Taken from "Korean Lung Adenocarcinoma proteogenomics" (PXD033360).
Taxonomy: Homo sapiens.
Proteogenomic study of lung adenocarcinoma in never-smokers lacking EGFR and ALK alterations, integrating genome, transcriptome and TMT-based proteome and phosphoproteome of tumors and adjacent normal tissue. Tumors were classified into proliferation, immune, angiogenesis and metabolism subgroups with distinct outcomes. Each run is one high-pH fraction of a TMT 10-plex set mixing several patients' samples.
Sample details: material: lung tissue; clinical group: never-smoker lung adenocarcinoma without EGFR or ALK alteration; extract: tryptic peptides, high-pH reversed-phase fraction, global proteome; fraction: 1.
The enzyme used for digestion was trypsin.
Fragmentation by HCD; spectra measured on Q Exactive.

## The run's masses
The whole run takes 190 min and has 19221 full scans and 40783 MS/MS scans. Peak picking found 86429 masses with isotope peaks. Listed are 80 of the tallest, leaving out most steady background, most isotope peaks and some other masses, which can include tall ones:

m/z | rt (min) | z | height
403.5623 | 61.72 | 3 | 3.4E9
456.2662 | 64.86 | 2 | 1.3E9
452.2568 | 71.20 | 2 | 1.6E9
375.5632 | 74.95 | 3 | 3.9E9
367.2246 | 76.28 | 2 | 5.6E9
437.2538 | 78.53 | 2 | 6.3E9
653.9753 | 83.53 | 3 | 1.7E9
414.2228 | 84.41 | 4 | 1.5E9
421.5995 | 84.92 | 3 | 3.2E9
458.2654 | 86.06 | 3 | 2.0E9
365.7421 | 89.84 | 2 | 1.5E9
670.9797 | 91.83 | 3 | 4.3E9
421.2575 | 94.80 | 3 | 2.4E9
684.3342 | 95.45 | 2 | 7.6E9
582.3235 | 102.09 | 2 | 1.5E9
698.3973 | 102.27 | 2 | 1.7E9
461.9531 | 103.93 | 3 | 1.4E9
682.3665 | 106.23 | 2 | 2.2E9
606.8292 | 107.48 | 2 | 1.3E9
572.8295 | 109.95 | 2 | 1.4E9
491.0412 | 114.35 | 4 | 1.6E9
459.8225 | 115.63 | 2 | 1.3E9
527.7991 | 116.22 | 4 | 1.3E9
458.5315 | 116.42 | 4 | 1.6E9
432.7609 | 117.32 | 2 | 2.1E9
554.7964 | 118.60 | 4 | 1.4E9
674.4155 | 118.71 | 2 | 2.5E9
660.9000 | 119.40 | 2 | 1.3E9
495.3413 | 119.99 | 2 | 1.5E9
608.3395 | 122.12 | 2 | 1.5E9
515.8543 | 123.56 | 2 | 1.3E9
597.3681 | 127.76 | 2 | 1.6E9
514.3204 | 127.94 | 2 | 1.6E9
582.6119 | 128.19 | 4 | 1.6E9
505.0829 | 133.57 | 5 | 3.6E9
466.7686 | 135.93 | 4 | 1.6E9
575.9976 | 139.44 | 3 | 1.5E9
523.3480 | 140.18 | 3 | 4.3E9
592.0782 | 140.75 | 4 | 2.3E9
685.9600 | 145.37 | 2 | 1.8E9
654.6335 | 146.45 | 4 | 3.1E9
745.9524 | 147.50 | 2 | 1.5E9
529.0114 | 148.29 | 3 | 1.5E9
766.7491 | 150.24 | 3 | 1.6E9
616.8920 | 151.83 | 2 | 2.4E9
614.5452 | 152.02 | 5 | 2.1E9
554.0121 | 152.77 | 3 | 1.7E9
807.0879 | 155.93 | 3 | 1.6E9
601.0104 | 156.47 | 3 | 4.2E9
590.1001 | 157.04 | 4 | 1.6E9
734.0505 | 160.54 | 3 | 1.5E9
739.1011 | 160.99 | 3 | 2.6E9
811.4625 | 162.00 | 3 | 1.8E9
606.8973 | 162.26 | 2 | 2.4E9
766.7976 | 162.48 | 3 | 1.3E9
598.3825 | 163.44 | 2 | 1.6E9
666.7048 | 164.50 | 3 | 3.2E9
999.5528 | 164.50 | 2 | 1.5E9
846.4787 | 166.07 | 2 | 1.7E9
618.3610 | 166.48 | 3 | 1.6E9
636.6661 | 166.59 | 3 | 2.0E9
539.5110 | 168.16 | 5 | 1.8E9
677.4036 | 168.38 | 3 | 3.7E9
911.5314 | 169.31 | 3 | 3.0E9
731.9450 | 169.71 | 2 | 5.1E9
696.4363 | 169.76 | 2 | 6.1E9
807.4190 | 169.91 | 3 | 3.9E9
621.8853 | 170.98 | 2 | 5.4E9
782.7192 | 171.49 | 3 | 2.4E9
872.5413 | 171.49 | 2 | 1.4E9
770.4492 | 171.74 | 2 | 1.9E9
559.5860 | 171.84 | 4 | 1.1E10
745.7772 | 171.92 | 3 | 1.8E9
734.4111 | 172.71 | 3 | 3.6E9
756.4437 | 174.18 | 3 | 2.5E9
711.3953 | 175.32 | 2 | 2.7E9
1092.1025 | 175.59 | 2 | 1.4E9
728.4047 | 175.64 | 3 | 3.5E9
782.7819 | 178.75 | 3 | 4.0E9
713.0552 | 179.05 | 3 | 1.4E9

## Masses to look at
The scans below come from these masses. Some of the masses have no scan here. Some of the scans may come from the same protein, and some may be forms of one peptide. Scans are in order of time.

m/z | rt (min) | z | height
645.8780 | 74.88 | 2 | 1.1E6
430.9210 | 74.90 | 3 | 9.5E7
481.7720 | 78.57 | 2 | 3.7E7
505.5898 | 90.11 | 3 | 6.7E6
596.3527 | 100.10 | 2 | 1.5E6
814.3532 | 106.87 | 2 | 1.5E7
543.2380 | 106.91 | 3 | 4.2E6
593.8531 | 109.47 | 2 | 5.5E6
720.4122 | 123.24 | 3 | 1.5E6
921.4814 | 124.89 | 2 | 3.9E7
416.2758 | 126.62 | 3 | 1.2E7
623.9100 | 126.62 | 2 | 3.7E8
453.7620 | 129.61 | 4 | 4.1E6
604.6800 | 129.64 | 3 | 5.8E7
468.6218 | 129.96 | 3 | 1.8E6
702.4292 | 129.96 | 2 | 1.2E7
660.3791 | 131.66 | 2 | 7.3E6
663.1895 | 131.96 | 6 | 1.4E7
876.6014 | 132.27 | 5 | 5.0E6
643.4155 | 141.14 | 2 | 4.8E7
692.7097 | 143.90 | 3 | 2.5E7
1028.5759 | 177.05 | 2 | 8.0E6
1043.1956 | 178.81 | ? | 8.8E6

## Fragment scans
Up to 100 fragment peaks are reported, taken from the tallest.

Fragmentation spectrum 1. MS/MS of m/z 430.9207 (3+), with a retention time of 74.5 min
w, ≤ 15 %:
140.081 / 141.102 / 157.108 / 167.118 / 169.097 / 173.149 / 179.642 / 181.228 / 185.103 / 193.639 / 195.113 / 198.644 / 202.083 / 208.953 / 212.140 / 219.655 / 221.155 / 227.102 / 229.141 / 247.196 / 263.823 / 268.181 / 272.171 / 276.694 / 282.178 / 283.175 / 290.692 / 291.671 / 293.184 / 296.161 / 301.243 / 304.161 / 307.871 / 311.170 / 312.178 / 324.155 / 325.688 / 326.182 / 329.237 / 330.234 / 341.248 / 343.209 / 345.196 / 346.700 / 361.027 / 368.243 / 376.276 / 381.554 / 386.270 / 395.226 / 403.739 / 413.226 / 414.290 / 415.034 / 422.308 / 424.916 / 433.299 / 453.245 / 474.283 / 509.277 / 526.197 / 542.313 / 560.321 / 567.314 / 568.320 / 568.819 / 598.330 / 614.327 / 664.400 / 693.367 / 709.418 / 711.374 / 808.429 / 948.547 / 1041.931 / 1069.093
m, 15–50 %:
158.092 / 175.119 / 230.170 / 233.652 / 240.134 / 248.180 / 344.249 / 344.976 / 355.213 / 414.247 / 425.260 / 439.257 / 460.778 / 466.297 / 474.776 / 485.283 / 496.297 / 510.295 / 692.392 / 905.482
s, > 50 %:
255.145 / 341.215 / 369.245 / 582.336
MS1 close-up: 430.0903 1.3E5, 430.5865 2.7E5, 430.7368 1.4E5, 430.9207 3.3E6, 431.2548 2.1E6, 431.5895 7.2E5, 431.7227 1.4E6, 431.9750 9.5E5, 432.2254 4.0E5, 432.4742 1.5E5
Annotation: 175.119 -> y1 +R | 272.171 -> y2 +P | 343.209 -> y3 +A | 414.247 -> y4 +A | 485.283 -> y5 +A | 582.336 -> y6 +P | 291.671 -> y6 2+ | 711.374 -> y7 +E | 808.429 -> y8 +P | 905.482 -> y9 +P | 453.245 -> y9 2+ | 386.270 -> b1 +(+229.16)-R | 193.639 -> b1 2+ | 290.692 -> b3 2+ +PP | 709.418 -> b4 +E | 355.213 -> b4 2+ | 403.739 -> b5 2+ +P | 439.257 -> b6 2+ +A | 948.547 -> b7 +A | 474.776 -> b7 2+ | 510.295 -> b8 2+ +A | 157.108 -> y1-H2O | 158.092 -> y1-NH3 | 255.145 -> y2-NH3 | 326.182 -> y3-NH3 | 693.367 -> y7-H2O | 466.297 -> b2-NH3 | 233.652 -> b2-NH3 2+ | 282.178 -> b3-NH3 2+ | 692.392 -> b4-NH3 | 346.700 -> b4-NH3 2+ | 395.226 -> b5-NH3 2+ | 424.916 -> precursor-H2O 3+ | 141.102 -> PA-CO internal | 167.118 -> PP-CO internal | 169.097 -> PA internal | 195.113 -> PP internal | 227.102 -> PE internal | 240.134 -> PAA internal | 311.170 -> PAAA internal | 324.155 -> PPE internal | 230.170 -> intact tag
Match: (+229.16)-RPPEPAAAPR
Confidence: 99%
Protein: Fibulin-2 (FBLN2, P98095)

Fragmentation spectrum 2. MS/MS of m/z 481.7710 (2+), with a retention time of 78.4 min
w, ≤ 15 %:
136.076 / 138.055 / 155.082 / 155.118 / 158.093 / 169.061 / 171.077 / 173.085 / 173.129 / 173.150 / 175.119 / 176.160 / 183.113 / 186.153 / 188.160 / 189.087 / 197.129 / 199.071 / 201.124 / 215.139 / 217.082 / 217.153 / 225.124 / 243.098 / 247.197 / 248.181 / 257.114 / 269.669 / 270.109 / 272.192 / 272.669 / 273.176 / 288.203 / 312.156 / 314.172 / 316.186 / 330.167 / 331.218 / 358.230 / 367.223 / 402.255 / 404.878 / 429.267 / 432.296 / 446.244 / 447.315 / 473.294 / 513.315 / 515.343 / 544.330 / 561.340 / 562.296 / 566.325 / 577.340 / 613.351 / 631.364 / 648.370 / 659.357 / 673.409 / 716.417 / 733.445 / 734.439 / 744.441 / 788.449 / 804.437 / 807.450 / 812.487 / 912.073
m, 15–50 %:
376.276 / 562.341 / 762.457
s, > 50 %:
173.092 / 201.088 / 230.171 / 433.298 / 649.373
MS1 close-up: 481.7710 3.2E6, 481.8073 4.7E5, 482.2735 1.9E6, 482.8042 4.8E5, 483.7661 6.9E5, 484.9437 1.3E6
Annotation: 376.276 -> y1 +K(+229.16) | 433.298 -> y2 +G | 562.341 -> y3 +E | 649.373 -> y4 +S | 762.457 -> y5 +L | 201.088 -> b2 +AE | 314.172 -> b3 +L | 544.330 -> y3-H2O | 631.364 -> y4-H2O | 316.186 -> y4-H2O 2+ | 744.441 -> y5-H2O | 173.092 -> a2 | 173.129 -> LS-CO internal | 183.113 -> LS-H2O internal | 189.087 -> SE-CO internal | 199.071 -> SE-H2O internal | 201.124 -> LS internal | 217.082 -> SE internal | 312.156 -> ELS-H2O internal | 330.167 -> ELS internal | 230.171 -> intact tag
Match: AELSEGK(+229.16)
Confidence: 99%
Protein: Tropomyosin alpha-1 chain (TPM1, P09493)

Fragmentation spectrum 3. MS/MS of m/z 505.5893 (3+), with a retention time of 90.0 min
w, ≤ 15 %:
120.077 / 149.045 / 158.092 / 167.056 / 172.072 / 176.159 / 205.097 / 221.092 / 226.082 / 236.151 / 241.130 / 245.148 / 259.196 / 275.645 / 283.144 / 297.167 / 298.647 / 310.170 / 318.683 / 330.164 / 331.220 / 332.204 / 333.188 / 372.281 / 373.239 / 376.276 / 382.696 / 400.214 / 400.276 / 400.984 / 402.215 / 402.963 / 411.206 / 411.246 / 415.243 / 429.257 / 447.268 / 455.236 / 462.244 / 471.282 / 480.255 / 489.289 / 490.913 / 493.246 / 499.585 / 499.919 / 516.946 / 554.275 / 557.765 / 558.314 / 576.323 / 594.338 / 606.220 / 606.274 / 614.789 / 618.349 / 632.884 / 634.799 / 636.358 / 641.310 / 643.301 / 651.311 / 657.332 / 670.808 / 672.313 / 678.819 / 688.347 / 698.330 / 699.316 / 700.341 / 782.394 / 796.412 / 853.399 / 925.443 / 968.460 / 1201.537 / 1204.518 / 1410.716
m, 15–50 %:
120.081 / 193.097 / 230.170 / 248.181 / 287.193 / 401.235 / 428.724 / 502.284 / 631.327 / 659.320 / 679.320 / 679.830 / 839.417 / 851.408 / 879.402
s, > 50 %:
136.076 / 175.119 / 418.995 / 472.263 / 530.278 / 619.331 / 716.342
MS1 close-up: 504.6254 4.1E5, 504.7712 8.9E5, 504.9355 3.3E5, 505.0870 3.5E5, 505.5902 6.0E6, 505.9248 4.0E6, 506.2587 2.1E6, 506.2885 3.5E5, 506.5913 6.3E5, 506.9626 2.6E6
Annotation: 175.119 -> y1 +R | 331.220 -> y2 +R | 489.289 -> y4 +GT | 245.148 -> y4 2+ | 636.358 -> y5 +F | 318.683 -> y5 2+ | 400.214 -> y6 2+ +Y | 428.724 -> y7 2+ +G | 493.246 -> y8 2+ +E | 557.765 -> y9 2+ +E | 614.789 -> y10 2+ +N | 287.193 -> b1 +(+229.16)-G | 401.235 -> b2 +N | 530.278 -> b3 +E | 659.320 -> b4 +E | 716.342 -> b5 +G | 879.402 -> b6 +Y | 158.092 -> y1-NH3 | 415.243 -> y3-NH3 | 471.282 -> y4-H2O | 472.263 -> y4-NH3 | 618.349 -> y5-H2O | 619.331 -> y5-NH3 | 310.170 -> y5-NH3 2+ | 782.394 -> y6-NH3 | 839.417 -> y7-NH3 | 968.460 -> y8-NH3 | 606.274 -> y10-NH3 2+ | 641.310 -> b4-H2O | 698.330 -> b5-H2O | 699.316 -> b5-NH3 | 259.196 -> a1 | 373.239 -> a2 | 502.284 -> a3 | 631.327 -> a4 | 688.347 -> a5 | 851.408 -> a6 | 499.585 -> precursor-H2O 3+ | 499.919 -> precursor-NH3 3+ | 193.097 -> GY-CO internal | 205.097 -> FG internal | 221.092 -> GY internal | 462.244 -> FGTR internal | 120.081 -> imm. F | 136.076 -> imm. Y | 230.170 -> intact tag
Match: (+229.16)-GNEEGYFGTRR
Confidence: 99%
Protein: Fibulin-2 (FBLN2, P98095)

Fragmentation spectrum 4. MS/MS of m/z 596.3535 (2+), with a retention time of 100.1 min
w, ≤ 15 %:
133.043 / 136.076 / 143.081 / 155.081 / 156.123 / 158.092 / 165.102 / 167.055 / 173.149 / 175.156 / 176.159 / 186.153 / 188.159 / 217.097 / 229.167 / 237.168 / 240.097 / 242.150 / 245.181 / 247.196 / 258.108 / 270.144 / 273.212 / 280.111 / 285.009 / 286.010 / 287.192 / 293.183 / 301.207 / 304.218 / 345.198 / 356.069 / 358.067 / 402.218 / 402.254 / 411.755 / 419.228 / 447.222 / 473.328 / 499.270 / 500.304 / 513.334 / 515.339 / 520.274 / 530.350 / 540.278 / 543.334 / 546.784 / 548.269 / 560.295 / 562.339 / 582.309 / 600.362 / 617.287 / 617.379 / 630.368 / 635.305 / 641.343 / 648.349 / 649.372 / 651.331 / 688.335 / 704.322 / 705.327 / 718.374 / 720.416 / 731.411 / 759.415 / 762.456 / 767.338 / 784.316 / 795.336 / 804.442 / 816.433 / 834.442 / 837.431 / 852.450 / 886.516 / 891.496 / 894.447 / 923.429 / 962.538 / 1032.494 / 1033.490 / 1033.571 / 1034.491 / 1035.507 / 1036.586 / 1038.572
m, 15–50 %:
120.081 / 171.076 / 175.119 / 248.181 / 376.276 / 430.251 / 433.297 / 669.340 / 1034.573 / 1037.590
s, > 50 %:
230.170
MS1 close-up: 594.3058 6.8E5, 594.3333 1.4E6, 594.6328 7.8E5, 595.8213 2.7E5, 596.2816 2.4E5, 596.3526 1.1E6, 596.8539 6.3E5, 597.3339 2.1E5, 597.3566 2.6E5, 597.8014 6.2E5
Against scan 2, the neutral mass is about 229.17 Da heavier. The peaks in common include that scan's y1, y2, y3, y4 and y5. Moved by the same mass: that scan's b2 to 430.251, b3 to 543.334.
Annotation: 376.276 -> y1 +K(+229.16) | 433.297 -> y2 +G | 562.339 -> y3 +E | 649.372 -> y4 +S | 762.456 -> y5 +L | 891.496 -> y6 +E | 301.207 -> b1 +(+229.16)-A | 430.251 -> b2 +E | 543.334 -> b3 +L | 630.368 -> b4 +S | 759.415 -> b5 +E | 816.433 -> b6 +G | 273.212 -> a1 | 402.254 -> a2 | 515.339 -> a3 | 731.411 -> a5 | 230.170 -> intact tag
Match: (+229.16)-AELSEGK(+229.16)
Confidence: 99%
Protein: Tropomyosin alpha-1 chain (TPM1, P09493)

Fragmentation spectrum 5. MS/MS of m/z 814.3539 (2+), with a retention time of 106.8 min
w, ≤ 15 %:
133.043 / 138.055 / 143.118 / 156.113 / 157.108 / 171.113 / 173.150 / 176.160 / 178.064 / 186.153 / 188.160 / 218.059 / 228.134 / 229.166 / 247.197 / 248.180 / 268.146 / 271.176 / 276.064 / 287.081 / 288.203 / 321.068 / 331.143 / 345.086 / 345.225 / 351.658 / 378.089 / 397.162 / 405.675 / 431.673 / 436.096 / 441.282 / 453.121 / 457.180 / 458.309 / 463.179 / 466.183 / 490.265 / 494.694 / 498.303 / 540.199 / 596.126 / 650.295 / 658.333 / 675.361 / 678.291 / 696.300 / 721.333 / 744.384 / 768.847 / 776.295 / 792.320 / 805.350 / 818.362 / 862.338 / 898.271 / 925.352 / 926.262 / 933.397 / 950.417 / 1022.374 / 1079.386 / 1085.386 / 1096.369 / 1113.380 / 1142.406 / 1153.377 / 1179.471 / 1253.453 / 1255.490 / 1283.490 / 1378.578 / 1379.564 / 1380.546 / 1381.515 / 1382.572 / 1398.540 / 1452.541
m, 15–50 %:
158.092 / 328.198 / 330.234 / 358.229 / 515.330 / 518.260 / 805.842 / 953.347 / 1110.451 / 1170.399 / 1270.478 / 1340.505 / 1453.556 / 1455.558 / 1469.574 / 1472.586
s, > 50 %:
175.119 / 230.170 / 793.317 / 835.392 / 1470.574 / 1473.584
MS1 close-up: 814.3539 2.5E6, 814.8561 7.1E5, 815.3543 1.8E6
Annotation: 175.119 -> y1 +R | 288.203 -> y2 +L | 345.225 -> y3 +G | 458.309 -> y4 +L | 515.330 -> y5 +G | 675.361 -> y6 +C(+57.02) | 835.392 -> y7 +C(+57.02) | 950.417 -> y8 +D | 1110.451 -> y9 +C(+57.02) | 1270.478 -> y10 +C(+57.02) | 358.229 -> b1 +(+229.16)-Q | 518.260 -> b2 +C(+57.02) | 678.291 -> b3 +C(+57.02) | 793.317 -> b4 +D | 953.347 -> b5 +C(+57.02) | 1113.380 -> b6 +C(+57.02) | 1170.399 -> b7 +G | 1283.490 -> b8 +L | 1340.505 -> b9 +G | 157.108 -> y1-H2O | 158.092 -> y1-NH3 | 271.176 -> y2-NH3 | 328.198 -> y3-NH3 | 441.282 -> y4-NH3 | 498.303 -> y5-NH3 | 658.333 -> y6-NH3 | 818.362 -> y7-NH3 | 933.397 -> y8-NH3 | 1253.453 -> y10-NH3 | 776.295 -> b4-NH3 | 1153.377 -> b7-NH3 | 330.234 -> a1 | 490.265 -> a2 | 650.295 -> a3 | 925.352 -> a5 | 1085.386 -> a6 | 1142.406 -> a7 | 1255.490 -> a8 | 805.350 -> precursor-H2O 2+ | 805.842 -> precursor-NH3 2+ | 143.118 -> GL-CO internal | 171.113 -> GL internal | 218.059 -> C(+57.02)G internal | 228.134 -> GLG internal | 276.064 -> C(+57.02)D internal | 321.068 -> C(+57.02)C(+57.02) internal | 331.143 -> C(+57.02)GL internal | 378.089 -> C(+57.02)C(+57.02)G internal | 436.096 -> C(+57.02)C(+57.02)D internal | 596.126 -> C(+57.02)C(+57.02)DC(+57.02) internal | 133.043 -> imm. C(cam) | 230.170 -> intact tag
Match: (+229.16)-QC(+57.02)C(+57.02)DC(+57.02)C(+57.02)GLGLR
Confidence: 99%
Protein: Fibulin-2 (FBLN2, P98095)

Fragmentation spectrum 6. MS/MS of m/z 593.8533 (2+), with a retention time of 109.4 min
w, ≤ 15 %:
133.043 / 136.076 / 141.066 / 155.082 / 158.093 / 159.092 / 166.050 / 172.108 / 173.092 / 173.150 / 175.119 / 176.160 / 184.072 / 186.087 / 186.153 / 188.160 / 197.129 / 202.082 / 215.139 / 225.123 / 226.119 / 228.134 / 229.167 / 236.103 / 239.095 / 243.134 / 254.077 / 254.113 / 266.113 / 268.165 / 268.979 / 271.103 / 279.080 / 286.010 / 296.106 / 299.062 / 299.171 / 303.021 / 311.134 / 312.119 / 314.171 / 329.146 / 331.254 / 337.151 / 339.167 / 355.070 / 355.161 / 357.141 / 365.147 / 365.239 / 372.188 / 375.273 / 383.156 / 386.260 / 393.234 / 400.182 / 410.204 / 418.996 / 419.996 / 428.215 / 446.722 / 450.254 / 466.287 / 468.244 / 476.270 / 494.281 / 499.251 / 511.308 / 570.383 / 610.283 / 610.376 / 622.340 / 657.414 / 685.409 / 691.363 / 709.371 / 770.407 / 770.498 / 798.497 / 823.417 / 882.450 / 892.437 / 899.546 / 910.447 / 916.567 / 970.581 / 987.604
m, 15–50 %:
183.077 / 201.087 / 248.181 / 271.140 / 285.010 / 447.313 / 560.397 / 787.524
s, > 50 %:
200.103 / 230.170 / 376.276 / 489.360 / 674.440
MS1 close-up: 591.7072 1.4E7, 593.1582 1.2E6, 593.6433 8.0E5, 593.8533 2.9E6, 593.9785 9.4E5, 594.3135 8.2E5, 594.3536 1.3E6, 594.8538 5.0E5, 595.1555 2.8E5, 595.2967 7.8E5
Annotation: 376.276 -> y1 +K(+229.16) | 489.360 -> y2 +L | 560.397 -> y3 +A | 674.440 -> y4 +N | 787.524 -> y5 +L | 916.567 -> y6 +E | 987.604 -> y7 +A | 200.103 -> b2 +AQ | 271.140 -> b3 +A | 400.182 -> b4 +E | 657.414 -> y4-NH3 | 770.498 -> y5-NH3 | 899.546 -> y6-NH3 | 970.581 -> y7-NH3 | 183.077 -> b2-NH3 | 254.113 -> b3-NH3 | 383.156 -> b4-NH3 | 610.283 -> b6-NH3 | 172.108 -> a2 | 372.188 -> a4 | 158.093 -> NA-CO internal | 173.092 -> AE-CO internal | 186.087 -> NA internal | 201.087 -> AE internal | 215.139 -> EL-CO internal | 225.123 -> EL-H2O internal | 228.134 -> LN internal | 243.134 -> EL internal | 299.171 -> LNA internal | 311.134 -> QAE-H2O internal | 314.171 -> AEL internal | 329.146 -> QAE internal | 428.215 -> AELN internal | 230.170 -> intact tag
Match: AQAELNALK(+229.16)
Confidence: 99%
Protein: Tumor susceptibility gene 101 protein (TSG101, Q99816)

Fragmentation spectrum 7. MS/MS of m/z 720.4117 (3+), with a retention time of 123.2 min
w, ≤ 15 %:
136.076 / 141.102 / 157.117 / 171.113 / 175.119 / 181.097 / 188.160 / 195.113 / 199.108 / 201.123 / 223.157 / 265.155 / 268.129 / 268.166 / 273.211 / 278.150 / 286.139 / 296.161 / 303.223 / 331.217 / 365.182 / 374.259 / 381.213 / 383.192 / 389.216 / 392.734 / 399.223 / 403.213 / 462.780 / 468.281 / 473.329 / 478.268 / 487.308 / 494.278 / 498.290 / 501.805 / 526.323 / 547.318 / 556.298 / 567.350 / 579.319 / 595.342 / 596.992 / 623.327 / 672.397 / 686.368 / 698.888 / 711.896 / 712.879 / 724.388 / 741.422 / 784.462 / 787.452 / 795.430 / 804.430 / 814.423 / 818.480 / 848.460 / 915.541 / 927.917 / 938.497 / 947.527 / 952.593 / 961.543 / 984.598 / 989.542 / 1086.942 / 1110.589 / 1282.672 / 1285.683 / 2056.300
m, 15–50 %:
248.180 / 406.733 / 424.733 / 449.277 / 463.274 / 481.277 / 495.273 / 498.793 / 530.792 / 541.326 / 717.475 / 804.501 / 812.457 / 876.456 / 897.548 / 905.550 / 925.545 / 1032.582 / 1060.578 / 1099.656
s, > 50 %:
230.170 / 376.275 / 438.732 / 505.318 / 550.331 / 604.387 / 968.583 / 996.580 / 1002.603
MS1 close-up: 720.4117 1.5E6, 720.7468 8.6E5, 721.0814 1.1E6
Annotation: 376.275 -> y1 +K(+229.16) | 505.318 -> y2 +E | 604.387 -> y3 +V | 717.475 -> y4 +L | 804.501 -> y5 +S | 905.550 -> y6 +T | 1002.603 -> y7 +P | 501.805 -> y7 2+ | 1099.656 -> y8 +P | 550.331 -> y8 2+ | 403.213 -> b6 2+ | 876.456 -> b7 +A | 438.732 -> b7 2+ | 989.542 -> b8 +I | 495.273 -> b8 2+ | 1060.578 -> b9 +A | 530.792 -> b9 2+ | 579.319 -> b10 2+ +P | 487.308 -> y2-H2O | 984.598 -> y7-H2O | 541.326 -> y8-H2O 2+ | 741.422 -> b6-CH4SO | 812.457 -> b7-CH4SO | 925.545 -> b8-CH4SO | 996.580 -> b9-CH4SO | 712.879 -> b13-H2O 2+ | 848.460 -> a7 | 961.543 -> a8 | 1032.582 -> a9 | 171.113 -> PT-CO internal | 181.097 -> PT-H2O internal | 195.113 -> PP internal | 199.108 -> PT internal | 201.123 -> SL internal | 268.129 -> PTS-H2O internal | 278.150 -> PPT-H2O internal | 286.139 -> PTS internal | 296.161 -> PPT internal | 383.192 -> PPTS internal | 399.223 -> PTSL internal | 498.290 -> PTSLV internal | 595.342 -> PPTSLV internal | 230.170 -> intact tag
Match: (+229.16)-RSM(+15.99)GGAAIAPPTSLVEK(+229.16)
Confidence: 99%
Protein: Splicing factor 45 (RBM17, Q96I25)

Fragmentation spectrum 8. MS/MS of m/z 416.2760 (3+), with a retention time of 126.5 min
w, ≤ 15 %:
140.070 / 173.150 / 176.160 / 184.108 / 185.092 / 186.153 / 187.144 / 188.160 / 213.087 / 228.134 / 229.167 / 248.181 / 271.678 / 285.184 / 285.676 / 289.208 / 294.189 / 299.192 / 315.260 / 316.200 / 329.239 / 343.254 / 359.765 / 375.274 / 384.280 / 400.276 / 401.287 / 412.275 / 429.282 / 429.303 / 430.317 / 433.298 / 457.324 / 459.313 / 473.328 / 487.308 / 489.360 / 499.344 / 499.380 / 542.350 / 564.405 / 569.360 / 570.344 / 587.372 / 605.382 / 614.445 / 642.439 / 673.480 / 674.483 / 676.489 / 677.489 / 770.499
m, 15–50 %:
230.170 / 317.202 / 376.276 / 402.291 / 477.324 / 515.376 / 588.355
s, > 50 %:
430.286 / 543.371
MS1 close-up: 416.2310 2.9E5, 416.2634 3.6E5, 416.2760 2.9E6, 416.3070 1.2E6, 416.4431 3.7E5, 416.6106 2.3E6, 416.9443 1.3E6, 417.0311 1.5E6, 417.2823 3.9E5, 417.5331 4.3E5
Annotation: 376.276 -> y1 +K(+229.16) | 477.324 -> y2 +T | 605.382 -> y3 +Q | 317.202 -> b1 +(+229.16)-S | 430.286 -> b2 +L | 543.371 -> b3 +L | 642.439 -> b4 +V | 770.499 -> b5 +Q | 459.313 -> y2-H2O | 587.372 -> y3-H2O | 588.355 -> y3-NH3 | 294.189 -> y3-H2O 2+ | 412.275 -> b2-H2O | 289.208 -> a1 | 402.291 -> a2 | 515.376 -> a3 | 614.445 -> a4 | 228.134 -> VQ internal | 230.170 -> intact tag
Match: (+229.16)-SLLVQTK(+229.16)
Confidence: 99%
Protein: Large ribosomal subunit protein uL3 (RPL3, P39023)

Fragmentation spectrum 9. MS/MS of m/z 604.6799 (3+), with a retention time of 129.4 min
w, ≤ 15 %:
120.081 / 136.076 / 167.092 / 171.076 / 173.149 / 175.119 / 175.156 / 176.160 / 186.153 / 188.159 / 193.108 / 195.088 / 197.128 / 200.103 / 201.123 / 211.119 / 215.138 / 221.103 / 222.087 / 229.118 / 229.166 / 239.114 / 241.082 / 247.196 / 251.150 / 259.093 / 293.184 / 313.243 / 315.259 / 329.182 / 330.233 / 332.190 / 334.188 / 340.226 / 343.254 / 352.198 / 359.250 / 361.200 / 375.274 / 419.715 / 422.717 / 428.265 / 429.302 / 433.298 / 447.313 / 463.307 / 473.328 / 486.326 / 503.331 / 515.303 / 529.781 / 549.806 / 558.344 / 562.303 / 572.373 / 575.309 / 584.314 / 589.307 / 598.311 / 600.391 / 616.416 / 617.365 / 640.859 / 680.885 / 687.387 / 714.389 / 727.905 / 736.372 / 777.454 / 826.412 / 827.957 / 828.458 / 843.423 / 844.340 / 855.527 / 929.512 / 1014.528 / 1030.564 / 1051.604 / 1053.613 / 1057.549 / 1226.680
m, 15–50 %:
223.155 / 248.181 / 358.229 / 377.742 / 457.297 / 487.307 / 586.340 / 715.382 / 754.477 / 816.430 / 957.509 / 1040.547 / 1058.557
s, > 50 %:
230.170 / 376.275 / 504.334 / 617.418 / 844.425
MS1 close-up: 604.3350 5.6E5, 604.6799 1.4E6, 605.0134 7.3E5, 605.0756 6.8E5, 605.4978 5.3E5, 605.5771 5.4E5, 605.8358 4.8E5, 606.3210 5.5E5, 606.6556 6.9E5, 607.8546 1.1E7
Annotation: 376.275 -> y1 +K(+229.16) | 504.334 -> y2 +Q | 617.418 -> y3 +L | 754.477 -> y4 +H | 377.742 -> y4 2+ | 855.527 -> y5 +T | 428.265 -> y5 2+ | 727.905 -> y10 2+ | 358.229 -> b1 +(+229.16)-Q | 457.297 -> b2 +V | 586.340 -> b3 +E | 715.382 -> b4 +E | 844.425 -> b5 +E | 957.509 -> b6 +L | 1058.557 -> b7 +T | 598.311 -> b8 2+ +H | 359.250 -> y1-NH3 | 486.326 -> y2-H2O | 487.307 -> y2-NH3 | 600.391 -> y3-NH3 | 826.412 -> b5-H2O | 1040.547 -> b7-H2O | 589.307 -> b8-H2O 2+ | 330.233 -> a1 | 429.302 -> a2 | 558.344 -> a3 | 687.387 -> a4 | 816.430 -> a5 | 929.512 -> a6 | 1030.564 -> a7 | 197.128 -> LT-H2O internal | 201.123 -> VE-CO internal | 211.119 -> TH-CO internal | 215.138 -> LT internal | 221.103 -> TH-H2O internal | 223.155 -> HL-CO internal | 229.118 -> VE internal | 239.114 -> TH internal | 241.082 -> EE-H2O internal | 251.150 -> HL internal | 259.093 -> EE internal | 334.188 -> LTH-H2O internal | 352.198 -> LTH internal | 230.170 -> intact tag
Match: (+229.16)-QVEEELTHLQK(+229.16)
Confidence: 99%
Protein: a variant or close relative of Tropomyosin alpha-1 chain (TPM1, P09493)

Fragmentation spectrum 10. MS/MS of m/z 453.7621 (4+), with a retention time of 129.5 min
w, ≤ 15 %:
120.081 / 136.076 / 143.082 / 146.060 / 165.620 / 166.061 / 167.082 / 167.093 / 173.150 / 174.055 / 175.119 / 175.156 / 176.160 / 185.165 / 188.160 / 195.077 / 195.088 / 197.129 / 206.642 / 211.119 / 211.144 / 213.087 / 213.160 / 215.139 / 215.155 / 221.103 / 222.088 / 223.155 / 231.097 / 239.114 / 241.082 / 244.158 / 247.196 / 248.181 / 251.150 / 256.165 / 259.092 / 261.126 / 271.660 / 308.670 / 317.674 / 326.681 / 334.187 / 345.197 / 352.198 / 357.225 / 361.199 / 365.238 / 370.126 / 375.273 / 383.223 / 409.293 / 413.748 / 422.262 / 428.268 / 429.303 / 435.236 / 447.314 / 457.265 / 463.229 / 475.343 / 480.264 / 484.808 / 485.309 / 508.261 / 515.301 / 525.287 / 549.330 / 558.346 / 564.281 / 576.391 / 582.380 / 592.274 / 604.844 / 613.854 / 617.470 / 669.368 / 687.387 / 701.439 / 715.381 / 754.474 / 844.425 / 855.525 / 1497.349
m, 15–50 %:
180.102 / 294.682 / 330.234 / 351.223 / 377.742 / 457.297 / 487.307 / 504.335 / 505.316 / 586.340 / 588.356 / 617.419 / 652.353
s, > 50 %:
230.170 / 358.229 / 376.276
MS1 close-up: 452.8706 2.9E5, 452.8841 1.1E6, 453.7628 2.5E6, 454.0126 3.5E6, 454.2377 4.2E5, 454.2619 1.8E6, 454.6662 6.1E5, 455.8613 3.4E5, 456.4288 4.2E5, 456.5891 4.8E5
Same neutral mass as scan 9, at another charge and at about the same time. Shared peaks include that scan's b5, y1, y2, y3, y4, y4 2+, y5 and y5 2+.
Annotation: 376.276 -> y1 +K(+229.16) | 504.335 -> y2 +Q | 617.419 -> y3 +L | 754.474 -> y4 +H | 377.742 -> y4 2+ | 855.525 -> y5 +T | 428.268 -> y5 2+ | 484.808 -> y6 2+ +L | 549.330 -> y7 2+ +E | 613.854 -> y8 2+ +E | 358.229 -> b1 +(+229.16)-Q | 457.297 -> b2 +V | 586.340 -> b3 +E | 715.381 -> b4 +E | 844.425 -> b5 +E | 487.307 -> y2-NH3 | 244.158 -> y2-NH3 2+ | 604.844 -> y8-H2O 2+ | 669.368 -> y9-H2O 2+ | 330.234 -> a1 | 429.303 -> a2 | 558.346 -> a3 | 687.387 -> a4 | 197.129 -> LT-H2O internal | 211.119 -> TH-CO internal | 215.139 -> LT internal | 221.103 -> TH-H2O internal | 223.155 -> HL-CO internal | 231.097 -> EE-CO internal | 239.114 -> TH internal | 241.082 -> EE-H2O internal | 251.150 -> HL internal | 259.092 -> EE internal | 334.187 -> LTH-H2O internal | 352.198 -> LTH internal | 230.170 -> intact tag
Match: (+229.16)-QVEEELTHLQK(+229.16)
Confidence: 99%
Protein: a variant or close relative of Tropomyosin alpha-1 chain (TPM1, P09493)

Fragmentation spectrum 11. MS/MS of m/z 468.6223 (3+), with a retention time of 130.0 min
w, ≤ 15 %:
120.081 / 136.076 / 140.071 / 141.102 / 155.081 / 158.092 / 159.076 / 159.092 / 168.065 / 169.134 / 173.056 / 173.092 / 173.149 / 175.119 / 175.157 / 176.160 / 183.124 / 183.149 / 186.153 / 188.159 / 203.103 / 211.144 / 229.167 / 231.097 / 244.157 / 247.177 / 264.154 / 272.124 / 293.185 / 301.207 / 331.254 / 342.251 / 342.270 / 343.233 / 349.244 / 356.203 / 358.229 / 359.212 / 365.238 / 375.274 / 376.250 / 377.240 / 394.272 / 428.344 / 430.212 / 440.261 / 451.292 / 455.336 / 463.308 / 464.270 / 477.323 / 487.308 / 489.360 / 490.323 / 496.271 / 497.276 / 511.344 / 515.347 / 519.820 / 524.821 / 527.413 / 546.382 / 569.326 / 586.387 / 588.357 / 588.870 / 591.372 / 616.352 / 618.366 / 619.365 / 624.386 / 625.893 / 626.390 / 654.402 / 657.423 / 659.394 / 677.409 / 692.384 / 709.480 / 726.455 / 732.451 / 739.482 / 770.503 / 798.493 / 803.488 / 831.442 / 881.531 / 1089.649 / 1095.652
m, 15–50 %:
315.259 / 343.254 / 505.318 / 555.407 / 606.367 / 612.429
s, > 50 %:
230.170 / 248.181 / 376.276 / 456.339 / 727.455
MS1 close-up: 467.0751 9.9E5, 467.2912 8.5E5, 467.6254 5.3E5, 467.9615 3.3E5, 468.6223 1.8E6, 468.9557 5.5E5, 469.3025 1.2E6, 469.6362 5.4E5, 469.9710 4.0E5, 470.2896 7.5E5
Annotation: 376.276 -> y1 +K(+229.16) | 505.318 -> y2 +E | 606.367 -> y3 +T | 677.409 -> y4 +A | 343.254 -> b1 +(+229.16)-I | 456.339 -> b2 +I | 555.407 -> b3 +V | 612.429 -> b4 +G | 727.455 -> b5 +D | 798.493 -> b6 +A | 487.308 -> y2-H2O | 244.157 -> y2-H2O 2+ | 588.357 -> y3-H2O | 659.394 -> y4-H2O | 831.442 -> y6-H2O | 881.531 -> b7-H2O | 315.259 -> a1 | 428.344 -> a2 | 527.413 -> a3 | 770.503 -> a6 | 155.081 -> AT-H2O internal | 173.056 -> GD internal | 173.092 -> AT internal | 203.103 -> TE-CO internal | 231.097 -> TE internal | 272.124 -> VGD internal | 230.170 -> intact tag
Match: (+229.16)-IIVGDATEK(+229.16)
Confidence: 99%
Protein: Splicing factor 45 (RBM17, Q96I25)

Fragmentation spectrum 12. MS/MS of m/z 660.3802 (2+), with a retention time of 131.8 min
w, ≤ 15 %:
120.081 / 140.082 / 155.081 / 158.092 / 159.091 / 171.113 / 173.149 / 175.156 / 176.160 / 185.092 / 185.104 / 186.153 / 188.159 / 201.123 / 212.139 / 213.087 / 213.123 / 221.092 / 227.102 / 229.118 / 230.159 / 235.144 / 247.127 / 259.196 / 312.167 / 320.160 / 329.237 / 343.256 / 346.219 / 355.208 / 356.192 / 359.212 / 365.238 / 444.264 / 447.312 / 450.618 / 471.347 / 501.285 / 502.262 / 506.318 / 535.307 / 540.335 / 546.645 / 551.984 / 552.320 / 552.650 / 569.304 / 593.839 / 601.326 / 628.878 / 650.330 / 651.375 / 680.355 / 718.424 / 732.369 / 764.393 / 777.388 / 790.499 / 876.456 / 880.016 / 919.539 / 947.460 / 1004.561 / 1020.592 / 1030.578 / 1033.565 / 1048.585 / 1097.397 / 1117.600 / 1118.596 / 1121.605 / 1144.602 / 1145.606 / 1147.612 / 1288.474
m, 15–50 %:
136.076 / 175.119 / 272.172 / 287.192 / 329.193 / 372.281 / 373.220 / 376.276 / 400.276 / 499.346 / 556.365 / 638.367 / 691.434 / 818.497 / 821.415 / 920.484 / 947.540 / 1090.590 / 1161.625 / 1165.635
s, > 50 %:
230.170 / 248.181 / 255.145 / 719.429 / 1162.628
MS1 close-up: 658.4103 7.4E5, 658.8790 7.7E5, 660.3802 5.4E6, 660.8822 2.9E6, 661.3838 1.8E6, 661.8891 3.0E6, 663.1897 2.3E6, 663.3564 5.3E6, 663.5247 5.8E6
Annotation: 175.119 -> y1 +R | 272.172 -> y2 +P | 373.220 -> y3 +T | 502.262 -> y4 +E | 601.326 -> y5 +V | 764.393 -> y6 +Y | 821.415 -> y7 +G | 920.484 -> y8 +V | 1033.565 -> y9 +I | 287.192 -> b1 +(+229.16)-G | 400.276 -> b2 +I | 499.346 -> b3 +V | 556.365 -> b4 +G | 719.429 -> b5 +Y | 818.497 -> b6 +V | 947.540 -> b7 +E | 1048.585 -> b8 +T | 158.092 -> y1-NH3 | 255.145 -> y2-NH3 | 355.208 -> y3-H2O | 356.192 -> y3-NH3 | 1030.578 -> b8-H2O | 259.196 -> a1 | 372.281 -> a2 | 471.347 -> a3 | 691.434 -> a5 | 790.499 -> a6 | 919.539 -> a7 | 1020.592 -> a8 | 651.375 -> precursor-H2O 2+ | 201.123 -> VE-CO internal | 221.092 -> GY internal | 229.118 -> VE internal | 320.160 -> VGY internal | 136.076 -> imm. Y | 230.170 -> intact tag
Match: (+229.16)-GIVGYVETPR
Confidence: 99%
Protein: Large ribosomal subunit protein uL3 (RPL3, P39023)

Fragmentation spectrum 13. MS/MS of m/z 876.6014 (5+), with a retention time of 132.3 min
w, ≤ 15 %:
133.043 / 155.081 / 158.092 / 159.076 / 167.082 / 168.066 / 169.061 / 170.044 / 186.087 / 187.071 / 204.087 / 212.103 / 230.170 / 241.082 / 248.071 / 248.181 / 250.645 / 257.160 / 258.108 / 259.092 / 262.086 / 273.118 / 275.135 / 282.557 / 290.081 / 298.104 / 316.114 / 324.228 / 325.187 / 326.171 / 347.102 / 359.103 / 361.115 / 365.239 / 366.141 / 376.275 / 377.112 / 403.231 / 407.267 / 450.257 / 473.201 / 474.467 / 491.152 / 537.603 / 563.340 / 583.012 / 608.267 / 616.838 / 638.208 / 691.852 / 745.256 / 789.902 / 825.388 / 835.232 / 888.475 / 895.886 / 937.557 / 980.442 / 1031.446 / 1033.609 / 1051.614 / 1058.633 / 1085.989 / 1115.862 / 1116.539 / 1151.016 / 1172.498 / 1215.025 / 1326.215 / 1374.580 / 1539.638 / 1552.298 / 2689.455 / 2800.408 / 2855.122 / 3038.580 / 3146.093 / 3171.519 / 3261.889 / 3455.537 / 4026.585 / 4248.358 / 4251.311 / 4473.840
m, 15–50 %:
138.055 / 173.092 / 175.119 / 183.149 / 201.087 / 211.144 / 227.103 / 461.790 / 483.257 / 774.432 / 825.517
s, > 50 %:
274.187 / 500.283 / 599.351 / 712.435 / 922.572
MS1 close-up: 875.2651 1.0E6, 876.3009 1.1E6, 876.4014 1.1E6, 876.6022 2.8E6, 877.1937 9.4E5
Annotation: 175.119 -> y1 +R | 274.187 -> y2 +V | 403.231 -> y3 +E | 500.283 -> y4 +P | 250.645 -> y4 2+ | 599.351 -> y5 +V | 712.435 -> y6 +I | 825.517 -> y7 +L | 922.572 -> y8 +P | 461.790 -> y8 2+ | 1051.614 -> y9 +E | 158.092 -> y1-NH3 | 257.160 -> y2-NH3 | 483.257 -> y4-NH3 | 1033.609 -> y9-H2O | 159.076 -> EG-CO internal | 169.061 -> EG-H2O internal | 183.149 -> PL-CO internal | 186.087 -> GQ internal | 187.071 -> EG internal | 211.144 -> PL internal | 212.103 -> NP internal | 227.103 -> EP internal | 241.082 -> EE-H2O internal | 248.071 -> SC(+57.02) internal | 259.092 -> EE internal | 262.086 -> C(+57.02)E-CO internal | 273.118 -> GQS internal | 290.081 -> C(+57.02)E internal | 298.104 -> EGE-H2O internal | 316.114 -> EGE internal | 324.228 -> PLI internal | 325.187 -> PNL internal | 326.171 -> VPE internal | 347.102 -> C(+57.02)EG internal | 359.103 -> SC(+57.02)E-H2O internal | 377.112 -> SC(+57.02)E internal | 491.152 -> C(+57.02)ESN internal | 133.043 -> imm. C(cam) | 230.170 -> intact tag
Match: (+229.16)-AEGQSC(+57.02)ESNPNLGYPC(+57.02)NHVM(+15.99)LSC(+57.02)C(+57.02)EGEEPLIVPEVR at M+2
Confidence: 70%
Could also be: (+229.16)-AEGQSC(+57.02)ESNP(+15.99)NLGYPC(+57.02)NHVMLSC(+57.02)C(+57.02)EGEEPLIVPEVR at M+2 5%; (+229.16)-AEGQSC(+57.02)ESNPNLGYP(+15.99)C(+57.02)NHVMLSC(+57.02)C(+57.02)EGEEPLIVPEVR at M+2 5%; another sequence or form 20%
Positional isomers that this scan does not fully resolve.
Protein: Fibulin-2 (FBLN2, P98095)

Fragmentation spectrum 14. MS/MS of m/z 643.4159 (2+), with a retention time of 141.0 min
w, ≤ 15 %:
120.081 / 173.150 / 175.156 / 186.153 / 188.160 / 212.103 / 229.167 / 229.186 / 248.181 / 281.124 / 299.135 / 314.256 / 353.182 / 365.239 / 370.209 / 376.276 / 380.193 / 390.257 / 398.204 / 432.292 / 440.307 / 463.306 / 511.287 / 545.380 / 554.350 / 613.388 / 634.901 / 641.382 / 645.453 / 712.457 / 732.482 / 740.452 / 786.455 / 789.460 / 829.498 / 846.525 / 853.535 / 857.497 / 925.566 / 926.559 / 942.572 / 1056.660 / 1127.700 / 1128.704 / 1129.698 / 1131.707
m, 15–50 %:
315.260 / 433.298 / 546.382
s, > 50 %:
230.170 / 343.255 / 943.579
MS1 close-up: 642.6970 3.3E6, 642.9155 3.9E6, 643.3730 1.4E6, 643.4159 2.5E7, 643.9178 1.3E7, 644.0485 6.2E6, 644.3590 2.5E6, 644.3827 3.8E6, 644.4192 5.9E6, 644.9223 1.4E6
Annotation: 376.276 -> y1 +K(+229.16) | 433.298 -> y2 +G | 546.382 -> y3 +L | 645.453 -> y4 +V | 732.482 -> y5 +S | 846.525 -> y6 +N | 943.579 -> y7 +P | 343.255 -> b1 +(+229.16)-L | 440.307 -> b2 +P | 554.350 -> b3 +N | 641.382 -> b4 +S | 740.452 -> b5 +V | 853.535 -> b6 +L | 829.498 -> y6-NH3 | 925.566 -> y7-H2O | 926.559 -> y7-NH3 | 315.260 -> a1 | 613.388 -> a4 | 712.457 -> a5 | 634.901 -> precursor-NH3 2+ | 212.103 -> PN internal | 281.124 -> PNS-H2O internal | 299.135 -> PNS internal | 398.204 -> PNSV internal | 511.287 -> PNSVL internal | 230.170 -> intact tag
Match: (+229.16)-LPNSVLGK(+229.16)
Confidence: 99%
Protein: EH domain-containing protein 4 (EHD4, Q9H223) (or a close relative)

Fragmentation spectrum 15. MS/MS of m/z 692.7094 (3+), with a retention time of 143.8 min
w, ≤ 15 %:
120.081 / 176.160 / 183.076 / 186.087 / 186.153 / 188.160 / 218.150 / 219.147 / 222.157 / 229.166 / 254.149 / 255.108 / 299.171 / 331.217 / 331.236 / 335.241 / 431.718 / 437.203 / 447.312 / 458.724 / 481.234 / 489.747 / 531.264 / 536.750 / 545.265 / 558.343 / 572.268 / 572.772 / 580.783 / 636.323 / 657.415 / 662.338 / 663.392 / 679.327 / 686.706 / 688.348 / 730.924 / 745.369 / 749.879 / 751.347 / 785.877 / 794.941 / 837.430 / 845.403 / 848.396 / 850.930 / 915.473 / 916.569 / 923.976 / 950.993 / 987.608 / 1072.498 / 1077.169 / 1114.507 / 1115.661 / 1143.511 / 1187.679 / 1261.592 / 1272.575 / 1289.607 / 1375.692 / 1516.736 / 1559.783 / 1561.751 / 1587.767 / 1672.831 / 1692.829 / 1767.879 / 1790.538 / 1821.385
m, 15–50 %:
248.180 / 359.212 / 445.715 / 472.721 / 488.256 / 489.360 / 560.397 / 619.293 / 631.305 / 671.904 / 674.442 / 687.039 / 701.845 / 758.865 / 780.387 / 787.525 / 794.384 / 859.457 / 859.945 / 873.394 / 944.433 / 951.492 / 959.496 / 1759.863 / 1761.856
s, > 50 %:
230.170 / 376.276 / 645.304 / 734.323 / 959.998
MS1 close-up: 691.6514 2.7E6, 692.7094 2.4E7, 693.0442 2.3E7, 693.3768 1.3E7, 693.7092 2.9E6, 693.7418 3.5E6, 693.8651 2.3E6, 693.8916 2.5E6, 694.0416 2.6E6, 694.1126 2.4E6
Against scan 6, this peptide measures about 889.41 Da heavier. Recurring here: that scan's y1, y2, y3, y4, y5, y6 and y7. Moved by the same mass: that scan's b4 to 1289.607 (b9 here).
Annotation: 376.276 -> y1 +K(+229.16) | 489.360 -> y2 +L | 560.397 -> y3 +A | 674.442 -> y4 +N | 787.525 -> y5 +L | 916.569 -> y6 +E | 987.608 -> y7 +A | 1115.661 -> y8 +Q | 671.904 -> y10 2+ +RA | 794.941 -> y12 2+ +MD | 859.457 -> y13 2+ +E | 359.212 -> b1 +(+229.16)-E | 488.256 -> b2 +E | 619.293 -> b3 +M | 734.323 -> b4 +D | 445.715 -> b5 2+ +R | 481.234 -> b6 2+ +A | 545.265 -> b7 2+ +Q | 580.783 -> b8 2+ +A | 1289.607 -> b9 +E | 645.304 -> b9 2+ | 701.845 -> b10 2+ +L | 1516.736 -> b11 +N | 758.865 -> b11 2+ | 1587.767 -> b12 +A | 794.384 -> b12 2+ | 850.930 -> b13 2+ +L | 657.415 -> y4-NH3 | 663.392 -> y10-NH3 2+ | 873.394 -> b5-NH3 | 437.203 -> b5-NH3 2+ | 944.433 -> b6-NH3 | 472.721 -> b6-NH3 2+ | 1072.498 -> b7-NH3 | 536.750 -> b7-NH3 2+ | 572.268 -> b8-NH3 2+ | 1272.575 -> b9-NH3 | 785.877 -> b12-NH3 2+ | 331.217 -> a1 | 686.706 -> precursor-H2O 3+ | 687.039 -> precursor-NH3 3+ | 186.087 -> NA internal | 299.171 -> LNA internal | 230.170 -> intact tag | 572.772 -> b8-NH3 2+ isotope
Match: (+229.16)-EEMDRAQAELNALK(+229.16)
Confidence: 99%
Protein: Tumor susceptibility gene 101 protein (TSG101, Q99816)

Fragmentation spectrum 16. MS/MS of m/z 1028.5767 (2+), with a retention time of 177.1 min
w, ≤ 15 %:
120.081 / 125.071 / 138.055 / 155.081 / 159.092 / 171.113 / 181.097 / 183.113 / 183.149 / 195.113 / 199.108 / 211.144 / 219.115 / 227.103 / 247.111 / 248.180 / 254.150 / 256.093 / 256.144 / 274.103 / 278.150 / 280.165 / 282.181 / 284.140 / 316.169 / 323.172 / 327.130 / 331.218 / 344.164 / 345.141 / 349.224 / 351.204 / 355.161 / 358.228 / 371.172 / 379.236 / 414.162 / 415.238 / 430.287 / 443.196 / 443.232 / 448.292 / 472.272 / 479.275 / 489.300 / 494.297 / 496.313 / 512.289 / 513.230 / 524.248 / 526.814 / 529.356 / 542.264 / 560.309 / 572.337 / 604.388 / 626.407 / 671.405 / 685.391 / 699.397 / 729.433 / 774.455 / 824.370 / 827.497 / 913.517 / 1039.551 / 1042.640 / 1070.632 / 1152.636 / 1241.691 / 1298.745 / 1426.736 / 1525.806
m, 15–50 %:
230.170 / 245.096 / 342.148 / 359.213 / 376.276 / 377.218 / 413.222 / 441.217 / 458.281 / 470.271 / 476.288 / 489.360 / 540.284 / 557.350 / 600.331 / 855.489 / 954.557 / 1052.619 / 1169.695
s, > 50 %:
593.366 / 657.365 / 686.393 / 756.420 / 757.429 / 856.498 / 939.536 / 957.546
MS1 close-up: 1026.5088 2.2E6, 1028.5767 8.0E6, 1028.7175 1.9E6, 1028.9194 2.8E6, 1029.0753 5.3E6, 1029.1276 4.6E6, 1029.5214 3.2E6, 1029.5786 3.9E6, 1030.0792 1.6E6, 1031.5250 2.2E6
Annotation: 560.309 -> y5 | 657.365 -> y6 +P | 359.213 -> b1 +(+229.16)-E | 458.281 -> b2 +V | 557.350 -> b3 +V | 686.393 -> b4 +E | 757.429 -> b5 +A | 856.498 -> b6 +V | 957.546 -> b7 +T | 1070.632 -> b8 +I | 1169.695 -> b9 +V | 1298.745 -> b10 +E | 496.313 -> y5-CH4SO | 593.366 -> y6-CH4SO | 939.536 -> b7-H2O | 1052.619 -> b8-H2O | 331.218 -> a1 | 430.287 -> a2 | 529.356 -> a3 | 729.433 -> a5 | 1042.640 -> a8 | 342.148 -> PPM(+15.99) internal | 344.164 -> PM(+15.99)V internal | 441.217 -> PPM(+15.99)V internal | 443.196 -> TPPM(+15.99) internal | 443.232 -> PM(+15.99)VV internal | 540.284 -> PPM(+15.99)VV internal | 230.170 -> intact tag
Match: (+229.16)-EVVEAVTIVETPPM(+15.99)VVV
Confidence: 80%
Could also be: (+229.16)-EVVEAVTIVETPP(+15.99)MVVV 20%
Positional isomers that this scan does not fully resolve.
Protein: Large ribosomal subunit protein uL3 (RPL3, P39023)

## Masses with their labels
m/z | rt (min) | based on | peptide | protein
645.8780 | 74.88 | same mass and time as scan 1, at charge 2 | (+229.16)-RPPEPAAAPR | FBLN2
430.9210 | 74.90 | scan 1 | (+229.16)-RPPEPAAAPR | FBLN2
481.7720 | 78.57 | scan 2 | AELSEGK(+229.16) | TPM1
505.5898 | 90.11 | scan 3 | (+229.16)-GNEEGYFGTRR | FBLN2
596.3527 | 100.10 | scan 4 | (+229.16)-AELSEGK(+229.16) | TPM1
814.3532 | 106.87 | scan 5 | (+229.16)-QC(+57.02)C(+57.02)DC(+57.02)C(+57.02)GLGLR | FBLN2
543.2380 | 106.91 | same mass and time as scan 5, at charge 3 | (+229.16)-QC(+57.02)C(+57.02)DC(+57.02)C(+57.02)GLGLR | FBLN2
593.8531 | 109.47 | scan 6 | AQAELNALK(+229.16) | TSG101
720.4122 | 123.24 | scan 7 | (+229.16)-RSM(+15.99)GGAAIAPPTSLVEK(+229.16) | RBM17
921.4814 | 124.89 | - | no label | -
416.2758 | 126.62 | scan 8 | (+229.16)-SLLVQTK(+229.16) | RPL3
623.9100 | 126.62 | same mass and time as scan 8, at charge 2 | (+229.16)-SLLVQTK(+229.16) | RPL3
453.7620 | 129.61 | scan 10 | (+229.16)-QVEEELTHLQK(+229.16) | a variant or close relative of TPM1
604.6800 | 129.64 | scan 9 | (+229.16)-QVEEELTHLQK(+229.16) | a variant or close relative of TPM1
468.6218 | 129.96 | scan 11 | (+229.16)-IIVGDATEK(+229.16) | RBM17
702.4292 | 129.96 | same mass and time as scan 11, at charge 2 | (+229.16)-IIVGDATEK(+229.16) | RBM17
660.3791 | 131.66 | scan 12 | (+229.16)-GIVGYVETPR | RPL3
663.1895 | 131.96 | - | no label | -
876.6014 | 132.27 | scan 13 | (+229.16)-AEGQSC(+57.02)ESNPNLGYPC(+57.02)NHVM(+15.99)LSC(+57.02)C(+57.02)EGEEPLIVPEVR at M+2 (site uncertain) | FBLN2
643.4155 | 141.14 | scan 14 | (+229.16)-LPNSVLGK(+229.16) | EHD4 (or a close relative)
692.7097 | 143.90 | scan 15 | (+229.16)-EEMDRAQAELNALK(+229.16) | TSG101
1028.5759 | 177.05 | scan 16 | (+229.16)-EVVEAVTIVETPPM(+15.99)VVV (site uncertain) | RPL3
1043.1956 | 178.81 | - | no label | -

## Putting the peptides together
- Scans 1, 3, 5 and 13: 4 peptides of Fibulin-2 (FBLN2, P98095). These scans cover residues 517-527, 530-575 and 1124-1134 of its 1184 residues.
- Scans 2, 4, 9 and 10: 2 peptides of Tropomyosin alpha-1 chain (TPM1, P09493) or of its close relatives.
- Scans 6 and 15: 2 peptides of Tumor susceptibility gene 101 protein (TSG101, Q99816). These scans cover residues 244-257 of its 390 residues.
- Scans 7 and 11: 2 peptides of Splicing factor 45 (RBM17, Q96I25). These scans cover residues 168-184 and 277-285 of its 401 residues.
- Scans 8, 12 and 16: 3 peptides of Large ribosomal subunit protein uL3 (RPL3, P39023). These scans cover residues 71-97 and 350-356 of its 403 residues.